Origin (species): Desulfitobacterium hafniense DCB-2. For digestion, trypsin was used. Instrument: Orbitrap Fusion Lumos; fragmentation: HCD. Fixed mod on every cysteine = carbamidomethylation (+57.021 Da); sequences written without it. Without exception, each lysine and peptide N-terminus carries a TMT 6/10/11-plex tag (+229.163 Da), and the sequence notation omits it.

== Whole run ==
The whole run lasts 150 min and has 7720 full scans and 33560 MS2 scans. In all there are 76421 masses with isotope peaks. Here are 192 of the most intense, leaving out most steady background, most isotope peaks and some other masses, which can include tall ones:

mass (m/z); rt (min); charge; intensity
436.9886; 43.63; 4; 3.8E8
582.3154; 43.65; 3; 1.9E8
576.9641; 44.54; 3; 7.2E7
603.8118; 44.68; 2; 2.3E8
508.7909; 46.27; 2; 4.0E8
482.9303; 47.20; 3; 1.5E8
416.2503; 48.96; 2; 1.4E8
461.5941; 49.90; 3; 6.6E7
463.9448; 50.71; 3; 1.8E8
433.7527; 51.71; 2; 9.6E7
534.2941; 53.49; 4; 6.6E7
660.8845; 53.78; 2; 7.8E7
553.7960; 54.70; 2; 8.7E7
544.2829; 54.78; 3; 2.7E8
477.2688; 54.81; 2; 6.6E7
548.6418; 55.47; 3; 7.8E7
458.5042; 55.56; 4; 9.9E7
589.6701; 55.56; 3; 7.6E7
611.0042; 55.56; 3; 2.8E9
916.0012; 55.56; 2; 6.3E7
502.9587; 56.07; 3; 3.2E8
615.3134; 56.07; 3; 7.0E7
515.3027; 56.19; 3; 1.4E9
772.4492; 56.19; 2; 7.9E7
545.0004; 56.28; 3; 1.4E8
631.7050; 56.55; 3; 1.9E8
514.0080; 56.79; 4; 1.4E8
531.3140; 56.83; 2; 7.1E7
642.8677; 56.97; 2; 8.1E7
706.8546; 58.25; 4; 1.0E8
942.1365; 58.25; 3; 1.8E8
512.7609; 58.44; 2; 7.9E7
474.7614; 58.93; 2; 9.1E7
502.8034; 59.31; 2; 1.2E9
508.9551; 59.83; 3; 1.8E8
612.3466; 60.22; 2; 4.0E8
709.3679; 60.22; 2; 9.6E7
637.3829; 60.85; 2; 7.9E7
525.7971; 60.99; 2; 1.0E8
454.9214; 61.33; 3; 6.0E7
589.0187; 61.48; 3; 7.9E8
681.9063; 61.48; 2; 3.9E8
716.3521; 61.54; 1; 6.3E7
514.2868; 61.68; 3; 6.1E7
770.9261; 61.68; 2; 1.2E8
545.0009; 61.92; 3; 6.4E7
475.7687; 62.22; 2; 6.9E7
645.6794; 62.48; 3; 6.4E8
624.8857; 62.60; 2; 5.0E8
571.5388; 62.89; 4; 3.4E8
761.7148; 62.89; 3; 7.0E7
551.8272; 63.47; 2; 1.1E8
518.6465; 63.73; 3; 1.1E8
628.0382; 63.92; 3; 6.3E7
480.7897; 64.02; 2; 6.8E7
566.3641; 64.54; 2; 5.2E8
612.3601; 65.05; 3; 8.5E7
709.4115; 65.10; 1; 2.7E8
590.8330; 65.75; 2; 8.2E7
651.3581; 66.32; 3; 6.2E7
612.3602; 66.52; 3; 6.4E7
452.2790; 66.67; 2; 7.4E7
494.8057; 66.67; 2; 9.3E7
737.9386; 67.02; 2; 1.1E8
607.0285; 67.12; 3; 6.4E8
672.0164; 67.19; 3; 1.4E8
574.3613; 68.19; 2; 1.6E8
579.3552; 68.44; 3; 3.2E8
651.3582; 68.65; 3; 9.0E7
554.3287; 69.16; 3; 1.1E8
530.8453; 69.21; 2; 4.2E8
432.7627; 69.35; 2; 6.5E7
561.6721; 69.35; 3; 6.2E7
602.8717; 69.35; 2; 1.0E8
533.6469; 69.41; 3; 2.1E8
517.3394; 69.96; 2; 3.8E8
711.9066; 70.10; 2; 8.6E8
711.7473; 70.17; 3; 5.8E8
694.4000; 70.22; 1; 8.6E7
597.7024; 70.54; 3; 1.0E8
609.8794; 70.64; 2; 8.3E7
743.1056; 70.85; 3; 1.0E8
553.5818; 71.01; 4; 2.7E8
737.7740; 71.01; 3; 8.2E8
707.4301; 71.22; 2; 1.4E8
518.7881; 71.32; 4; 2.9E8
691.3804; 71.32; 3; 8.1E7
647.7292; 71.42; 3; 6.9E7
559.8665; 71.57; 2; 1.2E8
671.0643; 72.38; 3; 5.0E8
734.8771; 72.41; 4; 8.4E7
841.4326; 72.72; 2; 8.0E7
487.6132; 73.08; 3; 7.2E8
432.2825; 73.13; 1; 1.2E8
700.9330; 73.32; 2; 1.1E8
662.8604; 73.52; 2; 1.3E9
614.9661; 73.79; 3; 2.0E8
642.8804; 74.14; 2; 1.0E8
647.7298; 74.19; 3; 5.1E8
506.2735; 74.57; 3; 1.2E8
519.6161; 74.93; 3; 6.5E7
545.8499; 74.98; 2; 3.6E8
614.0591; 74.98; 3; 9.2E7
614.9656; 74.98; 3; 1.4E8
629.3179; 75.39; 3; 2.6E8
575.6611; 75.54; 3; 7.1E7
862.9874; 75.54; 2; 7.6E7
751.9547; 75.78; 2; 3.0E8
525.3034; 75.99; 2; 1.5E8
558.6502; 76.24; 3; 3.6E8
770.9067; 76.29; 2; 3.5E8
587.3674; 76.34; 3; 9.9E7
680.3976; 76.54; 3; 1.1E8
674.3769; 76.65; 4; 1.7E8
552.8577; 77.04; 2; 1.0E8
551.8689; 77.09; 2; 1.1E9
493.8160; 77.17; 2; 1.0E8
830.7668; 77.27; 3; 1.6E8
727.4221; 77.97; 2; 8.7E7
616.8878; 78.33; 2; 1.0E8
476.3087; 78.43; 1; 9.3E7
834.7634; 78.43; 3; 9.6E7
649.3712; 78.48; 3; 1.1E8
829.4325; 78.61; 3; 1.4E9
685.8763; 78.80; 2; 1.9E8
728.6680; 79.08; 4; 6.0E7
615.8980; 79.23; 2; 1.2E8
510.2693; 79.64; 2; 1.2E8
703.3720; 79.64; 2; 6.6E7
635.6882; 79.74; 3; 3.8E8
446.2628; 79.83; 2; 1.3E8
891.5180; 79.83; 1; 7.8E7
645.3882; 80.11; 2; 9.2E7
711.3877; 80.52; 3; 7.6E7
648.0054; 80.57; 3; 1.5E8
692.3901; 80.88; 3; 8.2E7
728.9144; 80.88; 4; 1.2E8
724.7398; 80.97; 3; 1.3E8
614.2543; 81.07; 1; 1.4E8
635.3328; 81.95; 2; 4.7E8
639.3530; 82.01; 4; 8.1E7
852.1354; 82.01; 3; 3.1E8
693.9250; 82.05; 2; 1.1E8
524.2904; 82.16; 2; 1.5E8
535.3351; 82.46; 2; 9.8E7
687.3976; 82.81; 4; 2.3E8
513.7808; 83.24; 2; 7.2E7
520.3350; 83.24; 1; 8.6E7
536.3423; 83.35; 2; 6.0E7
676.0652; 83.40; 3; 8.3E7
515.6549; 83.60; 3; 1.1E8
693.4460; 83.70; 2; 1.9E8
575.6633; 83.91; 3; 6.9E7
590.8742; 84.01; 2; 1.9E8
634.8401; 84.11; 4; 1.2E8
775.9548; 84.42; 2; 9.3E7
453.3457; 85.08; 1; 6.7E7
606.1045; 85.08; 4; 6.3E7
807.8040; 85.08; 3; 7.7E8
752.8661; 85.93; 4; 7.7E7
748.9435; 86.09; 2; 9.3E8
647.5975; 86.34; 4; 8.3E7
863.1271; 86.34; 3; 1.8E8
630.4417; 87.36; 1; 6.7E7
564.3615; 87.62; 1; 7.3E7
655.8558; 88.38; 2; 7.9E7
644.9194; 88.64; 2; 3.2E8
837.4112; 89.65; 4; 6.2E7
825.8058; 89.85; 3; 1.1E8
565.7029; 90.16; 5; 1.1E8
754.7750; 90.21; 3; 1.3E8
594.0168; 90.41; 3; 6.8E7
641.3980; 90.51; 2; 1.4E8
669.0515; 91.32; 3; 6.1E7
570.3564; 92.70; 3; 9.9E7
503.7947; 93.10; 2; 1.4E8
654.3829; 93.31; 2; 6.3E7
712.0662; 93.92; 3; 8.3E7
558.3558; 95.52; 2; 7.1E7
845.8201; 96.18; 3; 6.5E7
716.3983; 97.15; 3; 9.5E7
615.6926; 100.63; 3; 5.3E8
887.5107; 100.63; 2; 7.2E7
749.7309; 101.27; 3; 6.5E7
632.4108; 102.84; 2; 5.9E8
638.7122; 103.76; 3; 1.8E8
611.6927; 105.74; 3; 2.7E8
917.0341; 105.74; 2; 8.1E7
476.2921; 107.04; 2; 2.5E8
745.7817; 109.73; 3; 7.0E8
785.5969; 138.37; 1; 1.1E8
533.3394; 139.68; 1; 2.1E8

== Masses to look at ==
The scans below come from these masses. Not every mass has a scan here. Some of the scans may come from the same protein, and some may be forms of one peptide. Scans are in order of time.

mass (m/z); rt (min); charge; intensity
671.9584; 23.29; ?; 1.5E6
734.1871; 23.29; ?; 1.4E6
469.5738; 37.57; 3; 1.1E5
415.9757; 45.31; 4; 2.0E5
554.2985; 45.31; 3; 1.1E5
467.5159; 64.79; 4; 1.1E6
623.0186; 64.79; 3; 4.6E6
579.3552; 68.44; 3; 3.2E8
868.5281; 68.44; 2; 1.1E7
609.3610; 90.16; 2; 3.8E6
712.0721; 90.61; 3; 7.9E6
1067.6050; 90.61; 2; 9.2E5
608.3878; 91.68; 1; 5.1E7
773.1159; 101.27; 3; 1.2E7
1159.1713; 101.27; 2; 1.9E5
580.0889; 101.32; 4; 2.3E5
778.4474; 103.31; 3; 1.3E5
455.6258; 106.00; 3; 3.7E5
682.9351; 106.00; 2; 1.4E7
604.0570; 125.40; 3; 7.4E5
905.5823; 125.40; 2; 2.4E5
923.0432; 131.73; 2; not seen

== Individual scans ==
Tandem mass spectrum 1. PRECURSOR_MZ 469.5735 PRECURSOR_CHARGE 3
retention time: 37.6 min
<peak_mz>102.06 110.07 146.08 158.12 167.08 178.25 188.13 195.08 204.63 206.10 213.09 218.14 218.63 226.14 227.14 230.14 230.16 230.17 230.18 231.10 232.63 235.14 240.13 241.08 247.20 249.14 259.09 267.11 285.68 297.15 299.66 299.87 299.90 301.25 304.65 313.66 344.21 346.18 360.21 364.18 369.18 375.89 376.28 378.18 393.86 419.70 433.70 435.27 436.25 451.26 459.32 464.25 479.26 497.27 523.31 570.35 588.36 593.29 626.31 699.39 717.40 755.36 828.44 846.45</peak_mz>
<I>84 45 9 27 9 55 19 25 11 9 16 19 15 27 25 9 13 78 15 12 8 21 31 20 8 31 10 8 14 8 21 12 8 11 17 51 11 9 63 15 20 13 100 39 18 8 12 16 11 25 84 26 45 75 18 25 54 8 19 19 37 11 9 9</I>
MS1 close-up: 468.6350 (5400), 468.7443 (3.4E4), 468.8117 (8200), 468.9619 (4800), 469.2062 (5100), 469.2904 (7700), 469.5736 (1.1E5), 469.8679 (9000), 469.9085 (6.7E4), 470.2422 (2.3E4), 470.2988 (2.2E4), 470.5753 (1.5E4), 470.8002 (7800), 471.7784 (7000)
Fragment annotation:
376.28 → y1 +K
523.31 → y2 +M[Oxidation]
344.21 → b1 +N
497.27 → b2 +H[Oxidation]
249.14 → b2²⁺
626.31 → b3 +E
313.66 → b3²⁺
755.36 → b4 +E
378.18 → b4²⁺
459.32 → y2-CH4SO
588.36 → y3-CH4SO
717.40 → y4-CH4SO
846.45 → y5-CH4SO
479.26 → b2-H2O
240.13 → b2-H2O²⁺
304.65 → b3-H2O²⁺
369.18 → b4-H2O²⁺
433.70 → b5-H2O²⁺
102.06 → immonium E
110.07 → immonium H
230.17 → intact tag
Candidates:
#1 NH[Oxidation]EEEM[Oxidation]K, 60%
#2 other, 40%
Protein: Keratin, type I cytoskeletal 10 (KRT10, P13645, Homo sapiens) (or a close relative), a common contaminant, if the peptide is right

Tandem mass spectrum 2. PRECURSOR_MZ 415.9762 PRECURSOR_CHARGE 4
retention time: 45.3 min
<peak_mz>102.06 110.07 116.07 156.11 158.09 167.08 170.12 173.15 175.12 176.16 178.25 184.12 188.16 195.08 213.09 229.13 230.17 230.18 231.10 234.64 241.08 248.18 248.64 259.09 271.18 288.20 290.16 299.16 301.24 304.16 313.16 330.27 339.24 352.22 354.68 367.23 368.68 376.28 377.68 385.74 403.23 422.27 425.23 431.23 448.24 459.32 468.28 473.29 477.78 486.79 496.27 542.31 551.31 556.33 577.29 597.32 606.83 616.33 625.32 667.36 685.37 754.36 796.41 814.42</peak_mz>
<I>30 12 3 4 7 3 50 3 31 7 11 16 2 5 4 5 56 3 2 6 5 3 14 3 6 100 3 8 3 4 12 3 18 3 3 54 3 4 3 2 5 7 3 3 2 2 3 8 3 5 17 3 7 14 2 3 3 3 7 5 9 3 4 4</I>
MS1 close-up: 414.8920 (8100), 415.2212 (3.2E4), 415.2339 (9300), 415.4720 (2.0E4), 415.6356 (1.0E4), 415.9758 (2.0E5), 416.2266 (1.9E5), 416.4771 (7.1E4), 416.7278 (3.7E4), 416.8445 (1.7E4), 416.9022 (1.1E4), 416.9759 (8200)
Fragment annotation:
175.12 → y1 +R
288.20 → y2 +L
403.23 → y3 +D
367.23 → b1 +H
184.12 → b1²⁺
496.27 → b2 +E
248.64 → b2²⁺
625.32 → b3 +E
313.16 → b3²⁺
754.36 → b4 +E
377.68 → b4²⁺
158.09 → y1-NH3
271.18 → y2-NH3
304.16 → b3-H2O²⁺
368.68 → b4-H2O²⁺
339.24 → a1
468.28 → a2
597.32 → a3
231.10 → internal EE-CO
241.08 → internal EE-H2O
259.09 → internal EE
473.29 → internal KD
102.06 → immonium E
110.07 → immonium H
230.17 → intact tag
Candidates:
#1 HEEEM[Oxidation]KDLR, 99%
Protein: Keratin, type I cytoskeletal 10 (KRT10, P13645, Homo sapiens) (or a close relative), a common contaminant

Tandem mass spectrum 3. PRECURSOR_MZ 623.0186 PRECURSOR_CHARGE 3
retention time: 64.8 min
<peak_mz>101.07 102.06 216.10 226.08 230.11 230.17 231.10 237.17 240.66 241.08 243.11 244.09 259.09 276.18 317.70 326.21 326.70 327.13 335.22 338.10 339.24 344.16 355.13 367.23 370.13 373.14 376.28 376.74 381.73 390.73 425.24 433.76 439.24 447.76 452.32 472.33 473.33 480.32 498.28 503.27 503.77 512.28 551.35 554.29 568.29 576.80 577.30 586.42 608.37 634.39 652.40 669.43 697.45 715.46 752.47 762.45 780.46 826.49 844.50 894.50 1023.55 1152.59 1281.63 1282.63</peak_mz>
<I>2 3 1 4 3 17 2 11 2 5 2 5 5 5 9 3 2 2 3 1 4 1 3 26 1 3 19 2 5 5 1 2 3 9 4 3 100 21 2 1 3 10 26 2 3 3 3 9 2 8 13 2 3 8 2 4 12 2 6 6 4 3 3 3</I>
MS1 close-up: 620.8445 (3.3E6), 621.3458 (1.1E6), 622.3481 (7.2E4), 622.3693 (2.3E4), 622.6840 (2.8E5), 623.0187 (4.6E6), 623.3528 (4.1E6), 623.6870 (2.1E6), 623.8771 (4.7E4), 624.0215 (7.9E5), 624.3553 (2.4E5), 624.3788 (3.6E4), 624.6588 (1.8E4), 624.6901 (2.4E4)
Fragment annotation:
376.28 → y1 +K
473.33 → y2 +P
237.17 → y2²⁺
586.42 → y3 +L
715.46 → y4 +E
844.50 → y5 +E
367.23 → b1 +H
480.32 → b2 +I
240.66 → b2²⁺
551.35 → b3 +A
276.18 → b3²⁺
652.40 → b4 +T
326.70 → b4²⁺
780.46 → b5 +Q
390.73 → b5²⁺
894.50 → b6 +N
447.76 → b6²⁺
1023.55 → b7 +E
512.28 → b7²⁺
1152.59 → b8 +E
576.80 → b8²⁺
1281.63 → b9 +E
697.45 → y4-H2O
826.49 → y5-H2O
634.39 → b4-H2O
317.70 → b4-H2O²⁺
762.45 → b5-H2O
381.73 → b5-H2O²⁺
439.24 → b6-NH3²⁺
503.27 → b7-H2O²⁺
503.77 → b7-NH3²⁺
568.29 → b8-NH3²⁺
339.24 → a1
452.32 → a2
752.47 → a5
216.10 → internal NE-CO
226.08 → internal NE-H2O
230.11 → internal TQ
231.10 → internal EE-CO
241.08 → internal EE-H2O
243.11 → internal QN
244.09 → internal NE
259.09 → internal EE
344.16 → internal TQN
355.13 → internal NEE-H2O
373.14 → internal NEE
101.07 → immonium Q
102.06 → immonium E
230.17 → intact tag
577.30 → b8²⁺ iso1
1282.63 → b9 iso1
Candidates:
#1 HIATQNEEELPK, 99%
Protein: SnoaL-like domain-containing protein (Dhaf_1132, B8FZW8)

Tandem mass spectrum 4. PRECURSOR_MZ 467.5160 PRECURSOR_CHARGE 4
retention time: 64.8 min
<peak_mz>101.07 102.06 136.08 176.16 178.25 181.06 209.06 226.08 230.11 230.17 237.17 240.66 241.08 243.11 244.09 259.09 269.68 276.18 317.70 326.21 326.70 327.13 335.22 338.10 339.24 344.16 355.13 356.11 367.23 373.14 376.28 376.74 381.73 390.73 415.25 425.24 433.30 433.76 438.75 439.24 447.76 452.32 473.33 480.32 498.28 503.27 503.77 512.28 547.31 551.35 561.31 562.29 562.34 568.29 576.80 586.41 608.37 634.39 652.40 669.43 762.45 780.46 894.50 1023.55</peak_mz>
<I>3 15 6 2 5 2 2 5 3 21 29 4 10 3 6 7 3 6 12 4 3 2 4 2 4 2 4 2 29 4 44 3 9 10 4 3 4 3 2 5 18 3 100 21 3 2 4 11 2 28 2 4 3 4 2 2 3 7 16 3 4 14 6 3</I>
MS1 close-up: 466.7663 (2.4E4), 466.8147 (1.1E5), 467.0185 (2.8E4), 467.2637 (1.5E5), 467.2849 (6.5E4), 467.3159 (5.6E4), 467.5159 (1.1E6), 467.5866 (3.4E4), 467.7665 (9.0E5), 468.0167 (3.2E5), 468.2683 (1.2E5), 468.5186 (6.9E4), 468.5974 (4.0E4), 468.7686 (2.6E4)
Same neutral mass as scan 3, at another charge and at about the same time. Recurring here: that scan's b6²⁺, b7, b7²⁺, b8²⁺, y1, y2, y2²⁺ and y3.
Fragment annotation:
376.28 → y1 +K
473.33 → y2 +P
237.17 → y2²⁺
586.41 → y3 +L
367.23 → b1 +H
480.32 → b2 +I
240.66 → b2²⁺
551.35 → b3 +A
276.18 → b3²⁺
652.40 → b4 +T
326.70 → b4²⁺
780.46 → b5 +Q
390.73 → b5²⁺
894.50 → b6 +N
447.76 → b6²⁺
1023.55 → b7 +E
512.28 → b7²⁺
576.80 → b8²⁺ +E
634.39 → b4-H2O
317.70 → b4-H2O²⁺
762.45 → b5-H2O
381.73 → b5-H2O²⁺
438.75 → b6-H2O²⁺
439.24 → b6-NH3²⁺
503.27 → b7-H2O²⁺
503.77 → b7-NH3²⁺
568.29 → b8-NH3²⁺
339.24 → a1
452.32 → a2
226.08 → internal NE-H2O
230.11 → internal TQ
241.08 → internal EE-H2O
243.11 → internal QN
244.09 → internal NE
259.09 → internal EE
344.16 → internal TQN
355.13 → internal NEE-H2O
373.14 → internal NEE
101.07 → immonium Q
102.06 → immonium E
230.17 → intact tag
Candidates:
#1 HIATQNEEELPK, 99%
Protein: SnoaL-like domain-containing protein (Dhaf_1132, B8FZW8)

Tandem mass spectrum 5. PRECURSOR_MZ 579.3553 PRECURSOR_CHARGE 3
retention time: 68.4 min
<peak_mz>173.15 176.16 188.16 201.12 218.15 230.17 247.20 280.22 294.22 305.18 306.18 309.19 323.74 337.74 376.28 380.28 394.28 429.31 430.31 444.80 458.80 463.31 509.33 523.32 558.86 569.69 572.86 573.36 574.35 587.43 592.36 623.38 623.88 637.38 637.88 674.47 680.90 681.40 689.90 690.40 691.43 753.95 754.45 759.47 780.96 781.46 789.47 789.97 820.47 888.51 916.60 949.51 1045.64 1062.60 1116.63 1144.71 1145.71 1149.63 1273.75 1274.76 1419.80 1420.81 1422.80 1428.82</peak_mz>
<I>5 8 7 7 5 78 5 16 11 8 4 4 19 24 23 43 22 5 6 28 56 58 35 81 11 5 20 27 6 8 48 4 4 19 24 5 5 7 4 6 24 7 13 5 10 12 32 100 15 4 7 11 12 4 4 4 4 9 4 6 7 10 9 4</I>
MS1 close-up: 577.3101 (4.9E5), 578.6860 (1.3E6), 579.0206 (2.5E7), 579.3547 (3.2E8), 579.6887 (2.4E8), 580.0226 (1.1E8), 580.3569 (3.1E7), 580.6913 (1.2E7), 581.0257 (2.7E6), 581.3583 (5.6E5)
Fragment annotation:
376.28 → y1 +K
463.31 → y2 +S
592.36 → y3 +E
691.43 → y4 +V
820.47 → y5 +E
949.51 → y6 +E
1062.60 → y7 +L
1149.63 → y8 +S
587.43 → b1 +K
294.22 → b1²⁺
674.47 → b2 +S
337.74 → b2²⁺
394.28 → b3²⁺ +L
916.60 → b4 +E
458.80 → b4²⁺
1045.64 → b5 +E
523.32 → b5²⁺
1144.71 → b6 +V
572.86 → b6²⁺
1273.75 → b7 +E
637.38 → b7²⁺
680.90 → b8²⁺ +S
574.35 → y3-H2O
573.36 → precursor-H2O³⁺
201.12 → internal SL
230.17 → intact tag
637.88 → b7²⁺ iso1
681.40 → b8²⁺ iso1
1145.71 → b6 iso1
1274.76 → b7 iso1
Candidates:
#1 KSLEEVESK, 99%
Protein: DNA-directed RNA polymerase subunit alpha (rpoA, B8G1Z4)

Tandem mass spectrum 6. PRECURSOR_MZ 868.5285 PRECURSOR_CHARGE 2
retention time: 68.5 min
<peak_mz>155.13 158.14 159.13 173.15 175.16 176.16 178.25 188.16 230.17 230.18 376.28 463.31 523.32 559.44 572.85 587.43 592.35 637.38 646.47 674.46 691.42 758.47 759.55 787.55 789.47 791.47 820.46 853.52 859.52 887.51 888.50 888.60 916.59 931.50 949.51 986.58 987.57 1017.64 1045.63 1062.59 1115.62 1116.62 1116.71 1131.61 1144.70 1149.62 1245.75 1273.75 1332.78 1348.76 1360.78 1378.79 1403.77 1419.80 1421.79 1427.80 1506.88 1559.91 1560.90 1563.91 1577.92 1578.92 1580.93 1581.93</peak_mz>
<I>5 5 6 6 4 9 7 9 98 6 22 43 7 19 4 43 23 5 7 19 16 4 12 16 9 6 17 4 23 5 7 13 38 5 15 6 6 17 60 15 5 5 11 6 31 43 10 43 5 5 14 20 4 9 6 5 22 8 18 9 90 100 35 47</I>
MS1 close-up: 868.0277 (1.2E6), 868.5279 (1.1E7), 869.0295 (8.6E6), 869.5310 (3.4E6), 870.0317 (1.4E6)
The same neutral mass as scan 5, in a different charge state and at about the same time. Shared peaks include that scan's y1, y2, y3, y4, y5, y6, y7 and y8.
Fragment annotation:
376.28 → y1 +K
463.31 → y2 +S
592.35 → y3 +E
691.42 → y4 +V
820.46 → y5 +E
949.51 → y6 +E
1062.59 → y7 +L
1149.62 → y8 +S
587.43 → b1 +K
674.46 → b2 +S
787.55 → b3 +L
916.59 → b4 +E
1045.63 → b5 +E
523.32 → b5²⁺
1144.70 → b6 +V
572.85 → b6²⁺
1273.75 → b7 +E
637.38 → b7²⁺
1360.78 → b8 +S
931.50 → y6-H2O
1131.61 → y8-H2O
559.44 → a1
646.47 → a2
759.55 → a3
888.60 → a4
1017.64 → a5
1116.71 → a6
1245.75 → a7
1332.78 → a8
859.52 → precursor-H2O²⁺
230.17 → intact tag
Candidates:
#1 KSLEEVESK, 99%
Protein: DNA-directed RNA polymerase subunit alpha (rpoA, B8G1Z4)

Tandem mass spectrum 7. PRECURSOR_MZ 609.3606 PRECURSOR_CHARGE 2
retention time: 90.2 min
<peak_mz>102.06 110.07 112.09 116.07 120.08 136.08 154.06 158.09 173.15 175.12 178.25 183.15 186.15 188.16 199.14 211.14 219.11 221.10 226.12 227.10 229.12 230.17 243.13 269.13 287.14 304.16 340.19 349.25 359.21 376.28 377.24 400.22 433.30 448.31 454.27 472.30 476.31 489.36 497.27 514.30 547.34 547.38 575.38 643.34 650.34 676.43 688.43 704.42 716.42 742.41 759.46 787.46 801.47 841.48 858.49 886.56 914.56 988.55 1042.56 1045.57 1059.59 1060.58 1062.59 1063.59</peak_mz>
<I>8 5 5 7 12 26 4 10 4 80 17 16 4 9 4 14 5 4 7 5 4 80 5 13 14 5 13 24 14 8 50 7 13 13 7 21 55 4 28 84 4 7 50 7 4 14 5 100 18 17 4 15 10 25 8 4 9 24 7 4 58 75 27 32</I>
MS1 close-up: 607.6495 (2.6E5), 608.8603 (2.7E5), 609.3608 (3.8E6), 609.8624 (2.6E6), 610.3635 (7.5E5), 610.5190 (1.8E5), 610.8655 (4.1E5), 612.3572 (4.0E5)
Fragment annotation:
175.12 → y1 +R
304.16 → y2 +E
514.30 → y4 +PL
643.34 → y5 +E
742.41 → y6 +V
841.48 → y7 +V
377.24 → b1 +F
476.31 → b2 +V
575.38 → b3 +V
704.42 → b4 +E
801.47 → b5 +P
914.56 → b6 +L
158.09 → y1-NH3
287.14 → y2-NH3
400.22 → y3-NH3
497.27 → y4-NH3
349.25 → a1
448.31 → a2
547.38 → a3
676.43 → a4
886.56 → a6
183.15 → internal PL-CO
199.14 → internal VV
211.14 → internal PL
227.10 → internal EP
229.12 → internal VE
243.13 → internal LE
340.19 → internal EPL
102.06 → immonium E
112.09 → immonium R-NH3
120.08 → immonium F
230.17 → intact tag
Candidates:
#1 FVVEPLER, 99%
Protein: DNA-directed RNA polymerase subunit alpha (rpoA, B8G1Z4)

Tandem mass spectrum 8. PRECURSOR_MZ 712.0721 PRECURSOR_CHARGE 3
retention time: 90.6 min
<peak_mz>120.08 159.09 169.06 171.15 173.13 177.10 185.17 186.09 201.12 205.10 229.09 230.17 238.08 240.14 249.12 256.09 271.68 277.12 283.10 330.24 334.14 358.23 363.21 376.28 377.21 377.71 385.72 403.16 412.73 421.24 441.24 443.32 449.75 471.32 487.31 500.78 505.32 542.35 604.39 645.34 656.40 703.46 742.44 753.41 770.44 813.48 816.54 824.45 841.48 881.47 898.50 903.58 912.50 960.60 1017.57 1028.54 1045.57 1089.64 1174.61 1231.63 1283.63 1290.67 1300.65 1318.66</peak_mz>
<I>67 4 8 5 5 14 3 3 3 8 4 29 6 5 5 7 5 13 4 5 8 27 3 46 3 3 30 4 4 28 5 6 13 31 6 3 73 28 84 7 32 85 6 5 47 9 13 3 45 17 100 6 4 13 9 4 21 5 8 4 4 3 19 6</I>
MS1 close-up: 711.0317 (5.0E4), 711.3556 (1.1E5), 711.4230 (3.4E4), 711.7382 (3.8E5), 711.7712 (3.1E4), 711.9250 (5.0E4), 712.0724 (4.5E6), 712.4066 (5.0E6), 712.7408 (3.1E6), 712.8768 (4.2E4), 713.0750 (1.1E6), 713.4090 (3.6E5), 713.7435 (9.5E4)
Fragment annotation:
376.28 → y1 +K
505.32 → y2 +E
604.39 → y3 +V
703.46 → y4 +V
816.54 → y5 +I
903.58 → y6 +S
960.60 → y7 +G
1089.64 → y8 +E
358.23 → b1 +Q
471.32 → b2 +I
542.35 → b3 +A
656.40 → b4 +N
770.44 → b5 +N
841.48 → b6 +A
898.50 → b7 +G
1045.57 → b8 +F
1174.61 → b9 +E
1231.63 → b10 +G
1318.66 → b11 +S
487.31 → y2-H2O
753.41 → b5-NH3
824.45 → b6-NH3
881.47 → b7-NH3
1028.54 → b8-NH3
1300.65 → b11-H2O
330.24 → a1
443.32 → a2
742.44 → a5
813.48 → a6
1017.57 → a8
1290.67 → a11
173.13 → internal SI-CO
177.10 → internal GF-CO
186.09 → internal AN
201.12 → internal SI
205.10 → internal GF
229.09 → internal NN
249.12 → internal FE-CO
277.12 → internal FE
334.14 → internal GFE
120.08 → immonium F
230.17 → intact tag
Candidates:
#1 QIANNAGFEGSIVVEK, 99%
Protein: Chaperonin GroEL (groEL, B8FNT7)

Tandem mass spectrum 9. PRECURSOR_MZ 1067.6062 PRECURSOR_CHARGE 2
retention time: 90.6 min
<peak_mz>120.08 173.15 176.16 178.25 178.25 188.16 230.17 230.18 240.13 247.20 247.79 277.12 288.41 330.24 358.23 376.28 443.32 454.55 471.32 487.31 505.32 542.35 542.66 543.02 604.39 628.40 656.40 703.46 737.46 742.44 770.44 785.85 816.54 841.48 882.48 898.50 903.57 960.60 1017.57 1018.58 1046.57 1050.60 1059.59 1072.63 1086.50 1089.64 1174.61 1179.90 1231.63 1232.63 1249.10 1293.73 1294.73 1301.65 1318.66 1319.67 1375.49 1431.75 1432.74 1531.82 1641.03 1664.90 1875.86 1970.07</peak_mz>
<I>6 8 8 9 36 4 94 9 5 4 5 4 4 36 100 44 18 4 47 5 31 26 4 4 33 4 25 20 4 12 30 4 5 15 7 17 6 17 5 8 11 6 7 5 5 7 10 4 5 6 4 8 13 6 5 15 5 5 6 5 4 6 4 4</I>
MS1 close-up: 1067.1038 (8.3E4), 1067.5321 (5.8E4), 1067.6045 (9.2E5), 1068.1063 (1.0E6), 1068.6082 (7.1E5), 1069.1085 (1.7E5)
Same neutral mass as scan 8, in a different charge state and at about the same time. Shared peaks include scan 8's y1, y2, y3, y4, y5, y6, y7 and y8.
Fragment annotation:
376.28 → y1 +K
505.32 → y2 +E
604.39 → y3 +V
703.46 → y4 +V
816.54 → y5 +I
903.57 → y6 +S
960.60 → y7 +G
1089.64 → y8 +E
1293.73 → y10 +GF
358.23 → b1 +Q
471.32 → b2 +I
542.35 → b3 +A
656.40 → b4 +N
770.44 → b5 +N
841.48 → b6 +A
898.50 → b7 +G
1174.61 → b9 +FE
1231.63 → b10 +G
1318.66 → b11 +S
1431.75 → b12 +I
487.31 → y2-H2O
1301.65 → b11-NH3
330.24 → a1
443.32 → a2
628.40 → a4
742.44 → a5
277.12 → internal FE
120.08 → immonium F
230.17 → intact tag
1232.63 → b10 iso1
1432.74 → b12 iso1
Candidates:
#1 QIANNAGFEGSIVVEK, 99%
Protein: Chaperonin GroEL (groEL, B8FNT7)

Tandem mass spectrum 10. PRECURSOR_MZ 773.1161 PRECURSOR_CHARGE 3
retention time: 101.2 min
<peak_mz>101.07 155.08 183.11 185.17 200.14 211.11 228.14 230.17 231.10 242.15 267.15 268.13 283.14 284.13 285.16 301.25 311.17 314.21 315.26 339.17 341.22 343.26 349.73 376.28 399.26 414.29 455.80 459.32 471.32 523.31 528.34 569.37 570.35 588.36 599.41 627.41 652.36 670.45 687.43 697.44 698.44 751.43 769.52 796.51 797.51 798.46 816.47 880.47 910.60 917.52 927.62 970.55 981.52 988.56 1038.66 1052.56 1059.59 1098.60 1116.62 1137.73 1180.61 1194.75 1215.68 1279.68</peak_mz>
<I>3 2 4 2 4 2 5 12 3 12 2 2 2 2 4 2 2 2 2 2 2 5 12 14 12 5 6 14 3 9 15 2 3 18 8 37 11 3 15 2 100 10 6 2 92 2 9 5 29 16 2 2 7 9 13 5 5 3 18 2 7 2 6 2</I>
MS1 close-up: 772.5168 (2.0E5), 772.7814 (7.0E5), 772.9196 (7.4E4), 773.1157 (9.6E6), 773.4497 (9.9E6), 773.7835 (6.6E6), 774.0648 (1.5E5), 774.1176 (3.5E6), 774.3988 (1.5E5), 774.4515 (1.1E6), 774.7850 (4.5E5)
Fragment annotation:
376.28 → y1 +K
523.31 → y2 +M[Oxidation]
652.36 → y3 +E
751.43 → y4 +V
880.47 → y5 +E
981.52 → y6 +T
1052.56 → y7 +A
1180.61 → y9 +GA
1279.68 → y10 +V
343.26 → b1 +L
414.29 → b2 +A
471.32 → b3 +G
528.34 → b4 +G
627.41 → b5 +V
698.44 → b6 +A
797.51 → b7 +V
910.60 → b8 +I
1038.66 → b9 +Q
1137.73 → b10 +V
1194.75 → b11 +G
459.32 → y2-CH4SO
588.36 → y3-CH4SO
687.43 → y4-CH4SO
816.47 → y5-CH4SO
917.52 → y6-CH4SO
988.56 → y7-CH4SO
1059.59 → y8-CH4SO
1116.62 → y9-CH4SO
1215.68 → y10-CH4SO
315.26 → a1
599.41 → a5
670.45 → a6
769.52 → a7
200.14 → internal QV-CO
228.14 → internal QV
231.10 → internal TE
242.15 → internal IQ
285.16 → internal QVG
341.22 → internal VIQ
101.07 → immonium Q
230.17 → intact tag
Candidates:
#1 LAGGVAVIQVGAATEVEM[Oxidation]K, 99%
Protein: Chaperonin GroEL (groEL, B8FNT7)

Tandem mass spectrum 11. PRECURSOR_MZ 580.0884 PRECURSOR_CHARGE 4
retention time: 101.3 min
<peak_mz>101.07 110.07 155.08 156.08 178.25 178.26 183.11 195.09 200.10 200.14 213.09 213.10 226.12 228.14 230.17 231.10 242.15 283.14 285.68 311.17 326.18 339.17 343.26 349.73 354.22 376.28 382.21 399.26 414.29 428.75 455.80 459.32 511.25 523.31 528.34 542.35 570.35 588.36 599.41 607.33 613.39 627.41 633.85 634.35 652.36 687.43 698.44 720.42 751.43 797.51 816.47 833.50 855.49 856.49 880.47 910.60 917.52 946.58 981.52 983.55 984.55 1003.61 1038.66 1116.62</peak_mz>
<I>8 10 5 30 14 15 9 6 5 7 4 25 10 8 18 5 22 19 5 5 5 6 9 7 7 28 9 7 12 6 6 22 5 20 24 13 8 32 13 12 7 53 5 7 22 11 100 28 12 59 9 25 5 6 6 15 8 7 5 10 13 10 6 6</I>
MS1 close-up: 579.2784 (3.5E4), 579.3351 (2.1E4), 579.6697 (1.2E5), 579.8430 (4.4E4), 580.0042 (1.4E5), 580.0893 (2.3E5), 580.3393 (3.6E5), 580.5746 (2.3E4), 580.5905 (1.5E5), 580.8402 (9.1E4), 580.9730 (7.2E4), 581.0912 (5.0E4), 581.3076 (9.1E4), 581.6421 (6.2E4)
Same neutral mass as scan 10, in a different charge state and at about the same time. Shared peaks include scan 10's b8, b9, y1, y2, y3, y4, y5 and y6.
Fragment annotation:
376.28 → y1 +K
523.31 → y2 +M[Oxidation]
652.36 → y3 +E
751.43 → y4 +V
880.47 → y5 +E
981.52 → y6 +T
343.26 → b1 +L
414.29 → b2 +A
528.34 → b4 +GG
627.41 → b5 +V
698.44 → b6 +A
797.51 → b7 +V
910.60 → b8 +I
1038.66 → b9 +Q
459.32 → y2-CH4SO
588.36 → y3-CH4SO
634.35 → y3-H2O
687.43 → y4-CH4SO
816.47 → y5-CH4SO
917.52 → y6-CH4SO
1116.62 → y9-CH4SO
599.41 → a5
200.10 → internal GAA
200.14 → internal QV-CO
213.09 → internal TE-H2O
228.14 → internal QV
231.10 → internal TE
242.15 → internal IQ
101.07 → immonium Q
230.17 → intact tag
Candidates:
#1 LAGGVAVIQVGAATEVEM[Oxidation]K, 99%
Protein: Chaperonin GroEL (groEL, B8FNT7)

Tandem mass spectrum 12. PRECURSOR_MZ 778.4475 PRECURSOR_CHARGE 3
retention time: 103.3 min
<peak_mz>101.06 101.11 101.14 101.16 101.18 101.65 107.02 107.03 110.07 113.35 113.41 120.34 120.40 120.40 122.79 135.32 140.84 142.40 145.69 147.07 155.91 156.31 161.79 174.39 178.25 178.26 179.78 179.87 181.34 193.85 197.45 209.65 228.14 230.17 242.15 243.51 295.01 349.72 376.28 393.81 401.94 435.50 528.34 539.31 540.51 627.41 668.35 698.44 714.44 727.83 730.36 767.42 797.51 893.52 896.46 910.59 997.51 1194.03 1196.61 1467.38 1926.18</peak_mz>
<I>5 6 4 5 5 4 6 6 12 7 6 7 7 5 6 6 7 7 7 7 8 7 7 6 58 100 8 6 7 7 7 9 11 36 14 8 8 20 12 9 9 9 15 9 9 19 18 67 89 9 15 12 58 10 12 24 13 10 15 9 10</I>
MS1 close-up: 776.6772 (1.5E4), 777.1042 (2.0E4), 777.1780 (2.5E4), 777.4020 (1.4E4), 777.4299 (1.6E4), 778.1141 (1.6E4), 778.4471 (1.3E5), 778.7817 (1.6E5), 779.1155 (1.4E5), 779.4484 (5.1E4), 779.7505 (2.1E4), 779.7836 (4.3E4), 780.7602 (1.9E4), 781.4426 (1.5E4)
Relative to scan 10, the neutral mass is about 15.99 Da heavier. Recurring here: scan 10's b4, b5, b6, b7, b8 and y1. Moved by the same mass: scan 10's y2 to 539.31, y3 to 668.35, y4 to 767.42, y5 to 896.46, y6 to 997.51.
Fragment annotation:
376.28 → y1 +K
539.31 → y2 +M[Dioxidation]
668.35 → y3 +E
767.42 → y4 +V
896.46 → y5 +E
997.51 → y6 +T
1196.61 → y9 +GAA
528.34 → b4
627.41 → b5 +V
698.44 → b6 +A
797.51 → b7 +V
910.59 → b8 +I
228.14 → internal GVA
230.17 → intact tag
Candidates:
#1 LAGGVAVIQVGAATEVEM[Dioxidation]K, 90%
Protein: Chaperonin GroEL (groEL, B8FNT7)

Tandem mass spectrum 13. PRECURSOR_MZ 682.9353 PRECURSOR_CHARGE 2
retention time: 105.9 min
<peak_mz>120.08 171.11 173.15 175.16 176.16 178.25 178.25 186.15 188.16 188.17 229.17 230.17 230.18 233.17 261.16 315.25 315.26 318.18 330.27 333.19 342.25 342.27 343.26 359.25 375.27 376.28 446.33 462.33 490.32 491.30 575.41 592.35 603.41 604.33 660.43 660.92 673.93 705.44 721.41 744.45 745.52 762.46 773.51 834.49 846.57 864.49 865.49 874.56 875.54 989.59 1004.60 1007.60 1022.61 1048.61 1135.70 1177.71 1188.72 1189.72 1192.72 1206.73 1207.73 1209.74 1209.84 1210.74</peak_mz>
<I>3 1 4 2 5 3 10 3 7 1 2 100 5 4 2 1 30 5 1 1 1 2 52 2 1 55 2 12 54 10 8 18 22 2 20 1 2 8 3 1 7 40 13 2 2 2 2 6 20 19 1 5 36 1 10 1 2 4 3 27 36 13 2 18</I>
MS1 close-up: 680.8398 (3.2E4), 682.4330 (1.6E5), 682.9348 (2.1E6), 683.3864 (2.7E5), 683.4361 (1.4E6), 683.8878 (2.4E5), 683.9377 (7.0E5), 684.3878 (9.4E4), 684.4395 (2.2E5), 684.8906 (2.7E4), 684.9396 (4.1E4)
Fragment annotation:
376.28 → y1 +K
491.30 → y2 +D
592.35 → y3 +T
705.44 → y4 +L
762.46 → y5 +G
875.54 → y6 +I
1022.61 → y7 +F
343.26 → b1 +L
490.32 → b2 +F
603.41 → b3 +I
660.43 → b4 +G
773.51 → b5 +L
874.56 → b6 +T
989.59 → b7 +D
359.25 → y1-NH3
744.45 → y5-H2O
1004.60 → y7-H2O
315.26 → a1
462.33 → a2
575.41 → a3
745.52 → a5
846.57 → a6
673.93 → precursor-H2O²⁺
171.11 → internal IG
233.17 → internal FI-CO
261.16 → internal FI
318.18 → internal FIG
120.08 → immonium F
230.17 → intact tag
Candidates:
#1 LFIGLTDK, 99%
Protein: DNA-directed RNA polymerase subunit alpha (rpoA, B8G1Z4)

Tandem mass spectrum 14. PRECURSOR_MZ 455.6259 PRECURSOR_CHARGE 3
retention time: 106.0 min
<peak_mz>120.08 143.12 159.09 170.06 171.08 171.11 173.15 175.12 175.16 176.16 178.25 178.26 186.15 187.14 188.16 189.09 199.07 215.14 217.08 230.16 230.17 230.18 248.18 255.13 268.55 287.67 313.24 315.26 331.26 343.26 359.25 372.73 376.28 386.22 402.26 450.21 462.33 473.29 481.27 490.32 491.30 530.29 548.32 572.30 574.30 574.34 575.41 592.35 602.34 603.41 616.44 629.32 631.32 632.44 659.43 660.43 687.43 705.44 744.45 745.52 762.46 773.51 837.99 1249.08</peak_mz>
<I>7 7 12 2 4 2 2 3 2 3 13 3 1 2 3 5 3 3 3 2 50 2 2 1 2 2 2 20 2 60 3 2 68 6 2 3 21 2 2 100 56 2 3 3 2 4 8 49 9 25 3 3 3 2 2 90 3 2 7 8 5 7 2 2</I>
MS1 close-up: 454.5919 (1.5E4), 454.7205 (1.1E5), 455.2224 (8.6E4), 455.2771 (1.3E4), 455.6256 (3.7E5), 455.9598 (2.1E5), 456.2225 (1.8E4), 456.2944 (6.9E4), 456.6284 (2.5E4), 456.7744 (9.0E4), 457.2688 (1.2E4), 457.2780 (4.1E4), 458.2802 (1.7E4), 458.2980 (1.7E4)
The same neutral mass as scan 13, in a different charge state and at about the same time. The peaks in common include that scan's b3, b4, b5, y1, y2, y3, y4 and y5.
Fragment annotation:
376.28 → y1 +K
491.30 → y2 +D
592.35 → y3 +T
705.44 → y4 +L
762.46 → y5 +G
343.26 → b1 +L
490.32 → b2 +F
603.41 → b3 +I
660.43 → b4 +G
773.51 → b5 +L
359.25 → y1-NH3
473.29 → y2-H2O
574.34 → y3-H2O
287.67 → y3-H2O²⁺
687.43 → y4-H2O
744.45 → y5-H2O
372.73 → y5-H2O²⁺
315.26 → a1
462.33 → a2
575.41 → a3
632.44 → a4
745.52 → a5
143.12 → internal IG-CO
171.11 → internal IG
187.14 → internal LT-CO
189.09 → internal TD-CO
199.07 → internal TD-H2O
215.14 → internal LT
217.08 → internal TD
120.08 → immonium F
230.17 → intact tag
Candidates:
#1 LFIGLTDK, 99%
Protein: DNA-directed RNA polymerase subunit alpha (rpoA, B8G1Z4)

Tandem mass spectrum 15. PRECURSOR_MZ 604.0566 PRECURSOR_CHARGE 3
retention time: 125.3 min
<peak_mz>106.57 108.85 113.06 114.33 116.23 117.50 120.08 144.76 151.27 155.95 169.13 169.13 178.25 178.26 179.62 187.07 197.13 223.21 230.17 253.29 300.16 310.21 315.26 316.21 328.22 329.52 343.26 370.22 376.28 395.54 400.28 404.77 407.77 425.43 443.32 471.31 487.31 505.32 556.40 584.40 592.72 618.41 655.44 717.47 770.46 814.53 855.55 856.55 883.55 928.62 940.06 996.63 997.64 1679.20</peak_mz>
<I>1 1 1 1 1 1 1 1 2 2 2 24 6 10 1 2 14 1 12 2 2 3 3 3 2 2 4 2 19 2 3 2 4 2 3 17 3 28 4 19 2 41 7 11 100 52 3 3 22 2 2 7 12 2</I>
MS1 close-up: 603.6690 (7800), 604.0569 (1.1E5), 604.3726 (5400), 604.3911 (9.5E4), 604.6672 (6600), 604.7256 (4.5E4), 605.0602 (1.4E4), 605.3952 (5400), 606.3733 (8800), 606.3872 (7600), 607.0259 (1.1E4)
Fragment annotation:
376.28 → y1 +K
505.32 → y2 +E
618.41 → y3 +L
717.47 → y4 +V
814.53 → y5 +P
407.77 → y5²⁺
343.26 → b1 +I
400.28 → b2 +G
471.31 → b3 +A
584.40 → b4 +I
655.44 → b5 +A
770.46 → b6 +D
883.55 → b7 +I
996.63 → b8 +L
487.31 → y2-H2O
315.26 → a1
443.32 → a3
556.40 → a4
855.55 → a7
169.13 → internal PV-CO
187.07 → internal AD
197.13 → internal PV
300.16 → internal IAD
310.21 → internal LPV
230.17 → intact tag
856.55 → a7 iso1
Candidates:
#1 IGAIADILPVLEK, 99%
Protein: Chaperonin GroEL (groEL, B8FNT7)

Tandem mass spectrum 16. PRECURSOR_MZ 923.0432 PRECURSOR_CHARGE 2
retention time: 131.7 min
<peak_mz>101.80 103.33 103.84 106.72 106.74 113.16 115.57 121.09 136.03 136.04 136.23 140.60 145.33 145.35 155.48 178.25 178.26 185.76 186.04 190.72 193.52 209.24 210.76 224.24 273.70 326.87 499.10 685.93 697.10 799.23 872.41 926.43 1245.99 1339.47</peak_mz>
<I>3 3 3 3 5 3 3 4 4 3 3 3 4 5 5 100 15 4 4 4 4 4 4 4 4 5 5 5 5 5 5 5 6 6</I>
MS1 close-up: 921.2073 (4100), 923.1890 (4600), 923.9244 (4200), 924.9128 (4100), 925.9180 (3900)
Fragment annotation: none
Candidates: unassigned

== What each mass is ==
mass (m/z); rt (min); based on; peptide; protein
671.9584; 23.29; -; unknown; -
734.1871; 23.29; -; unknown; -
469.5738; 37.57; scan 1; NH[Oxidation]EEEM[Oxidation]K (uncertain); KRT10 of Homo sapiens (or a close relative), a contaminant, if the peptide is right
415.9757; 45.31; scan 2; HEEEM[Oxidation]KDLR; KRT10 of Homo sapiens (or a close relative), a contaminant
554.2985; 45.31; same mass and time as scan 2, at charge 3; HEEEM[Oxidation]KDLR; KRT10 of Homo sapiens (or a close relative), a contaminant
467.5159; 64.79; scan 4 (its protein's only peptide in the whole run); HIATQNEEELPK; SnoaL-like domain-containing protein (B8FZW8) (rests on one peptide)
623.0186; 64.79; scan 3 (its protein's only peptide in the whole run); HIATQNEEELPK; SnoaL-like domain-containing protein (B8FZW8) (rests on one peptide)
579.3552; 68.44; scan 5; KSLEEVESK; rpoA
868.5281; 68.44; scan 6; KSLEEVESK; rpoA
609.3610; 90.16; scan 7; FVVEPLER; rpoA
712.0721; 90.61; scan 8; QIANNAGFEGSIVVEK; groEL
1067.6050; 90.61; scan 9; QIANNAGFEGSIVVEK; groEL
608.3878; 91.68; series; probably an ethoxylated polymer, one of a series with steps of C2H4O; -
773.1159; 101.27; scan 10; LAGGVAVIQVGAATEVEM[Oxidation]K; groEL
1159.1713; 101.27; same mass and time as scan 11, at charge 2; LAGGVAVIQVGAATEVEM[Oxidation]K; groEL
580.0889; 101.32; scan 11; LAGGVAVIQVGAATEVEM[Oxidation]K; groEL
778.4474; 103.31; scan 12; LAGGVAVIQVGAATEVEM[Dioxidation]K; groEL
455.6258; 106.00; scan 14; LFIGLTDK; rpoA
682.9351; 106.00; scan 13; LFIGLTDK; rpoA
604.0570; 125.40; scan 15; IGAIADILPVLEK; groEL
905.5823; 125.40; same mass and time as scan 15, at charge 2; IGAIADILPVLEK; groEL
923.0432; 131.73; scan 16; unknown; -

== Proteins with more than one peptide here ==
- Scans 5, 6, 7, 13 and 14: 3 peptides of DNA-directed RNA polymerase subunit alpha (rpoA, B8G1Z4). These scans cover residues 23-30, 223-230 and 294-302 of its 315 residues.
- Scans 8, 9, 10, 11, 12 and 15: 3 peptides of Chaperonin GroEL (groEL, B8FNT7). These scans cover residues 225-237, 370-388 and 450-465 of its 544 residues.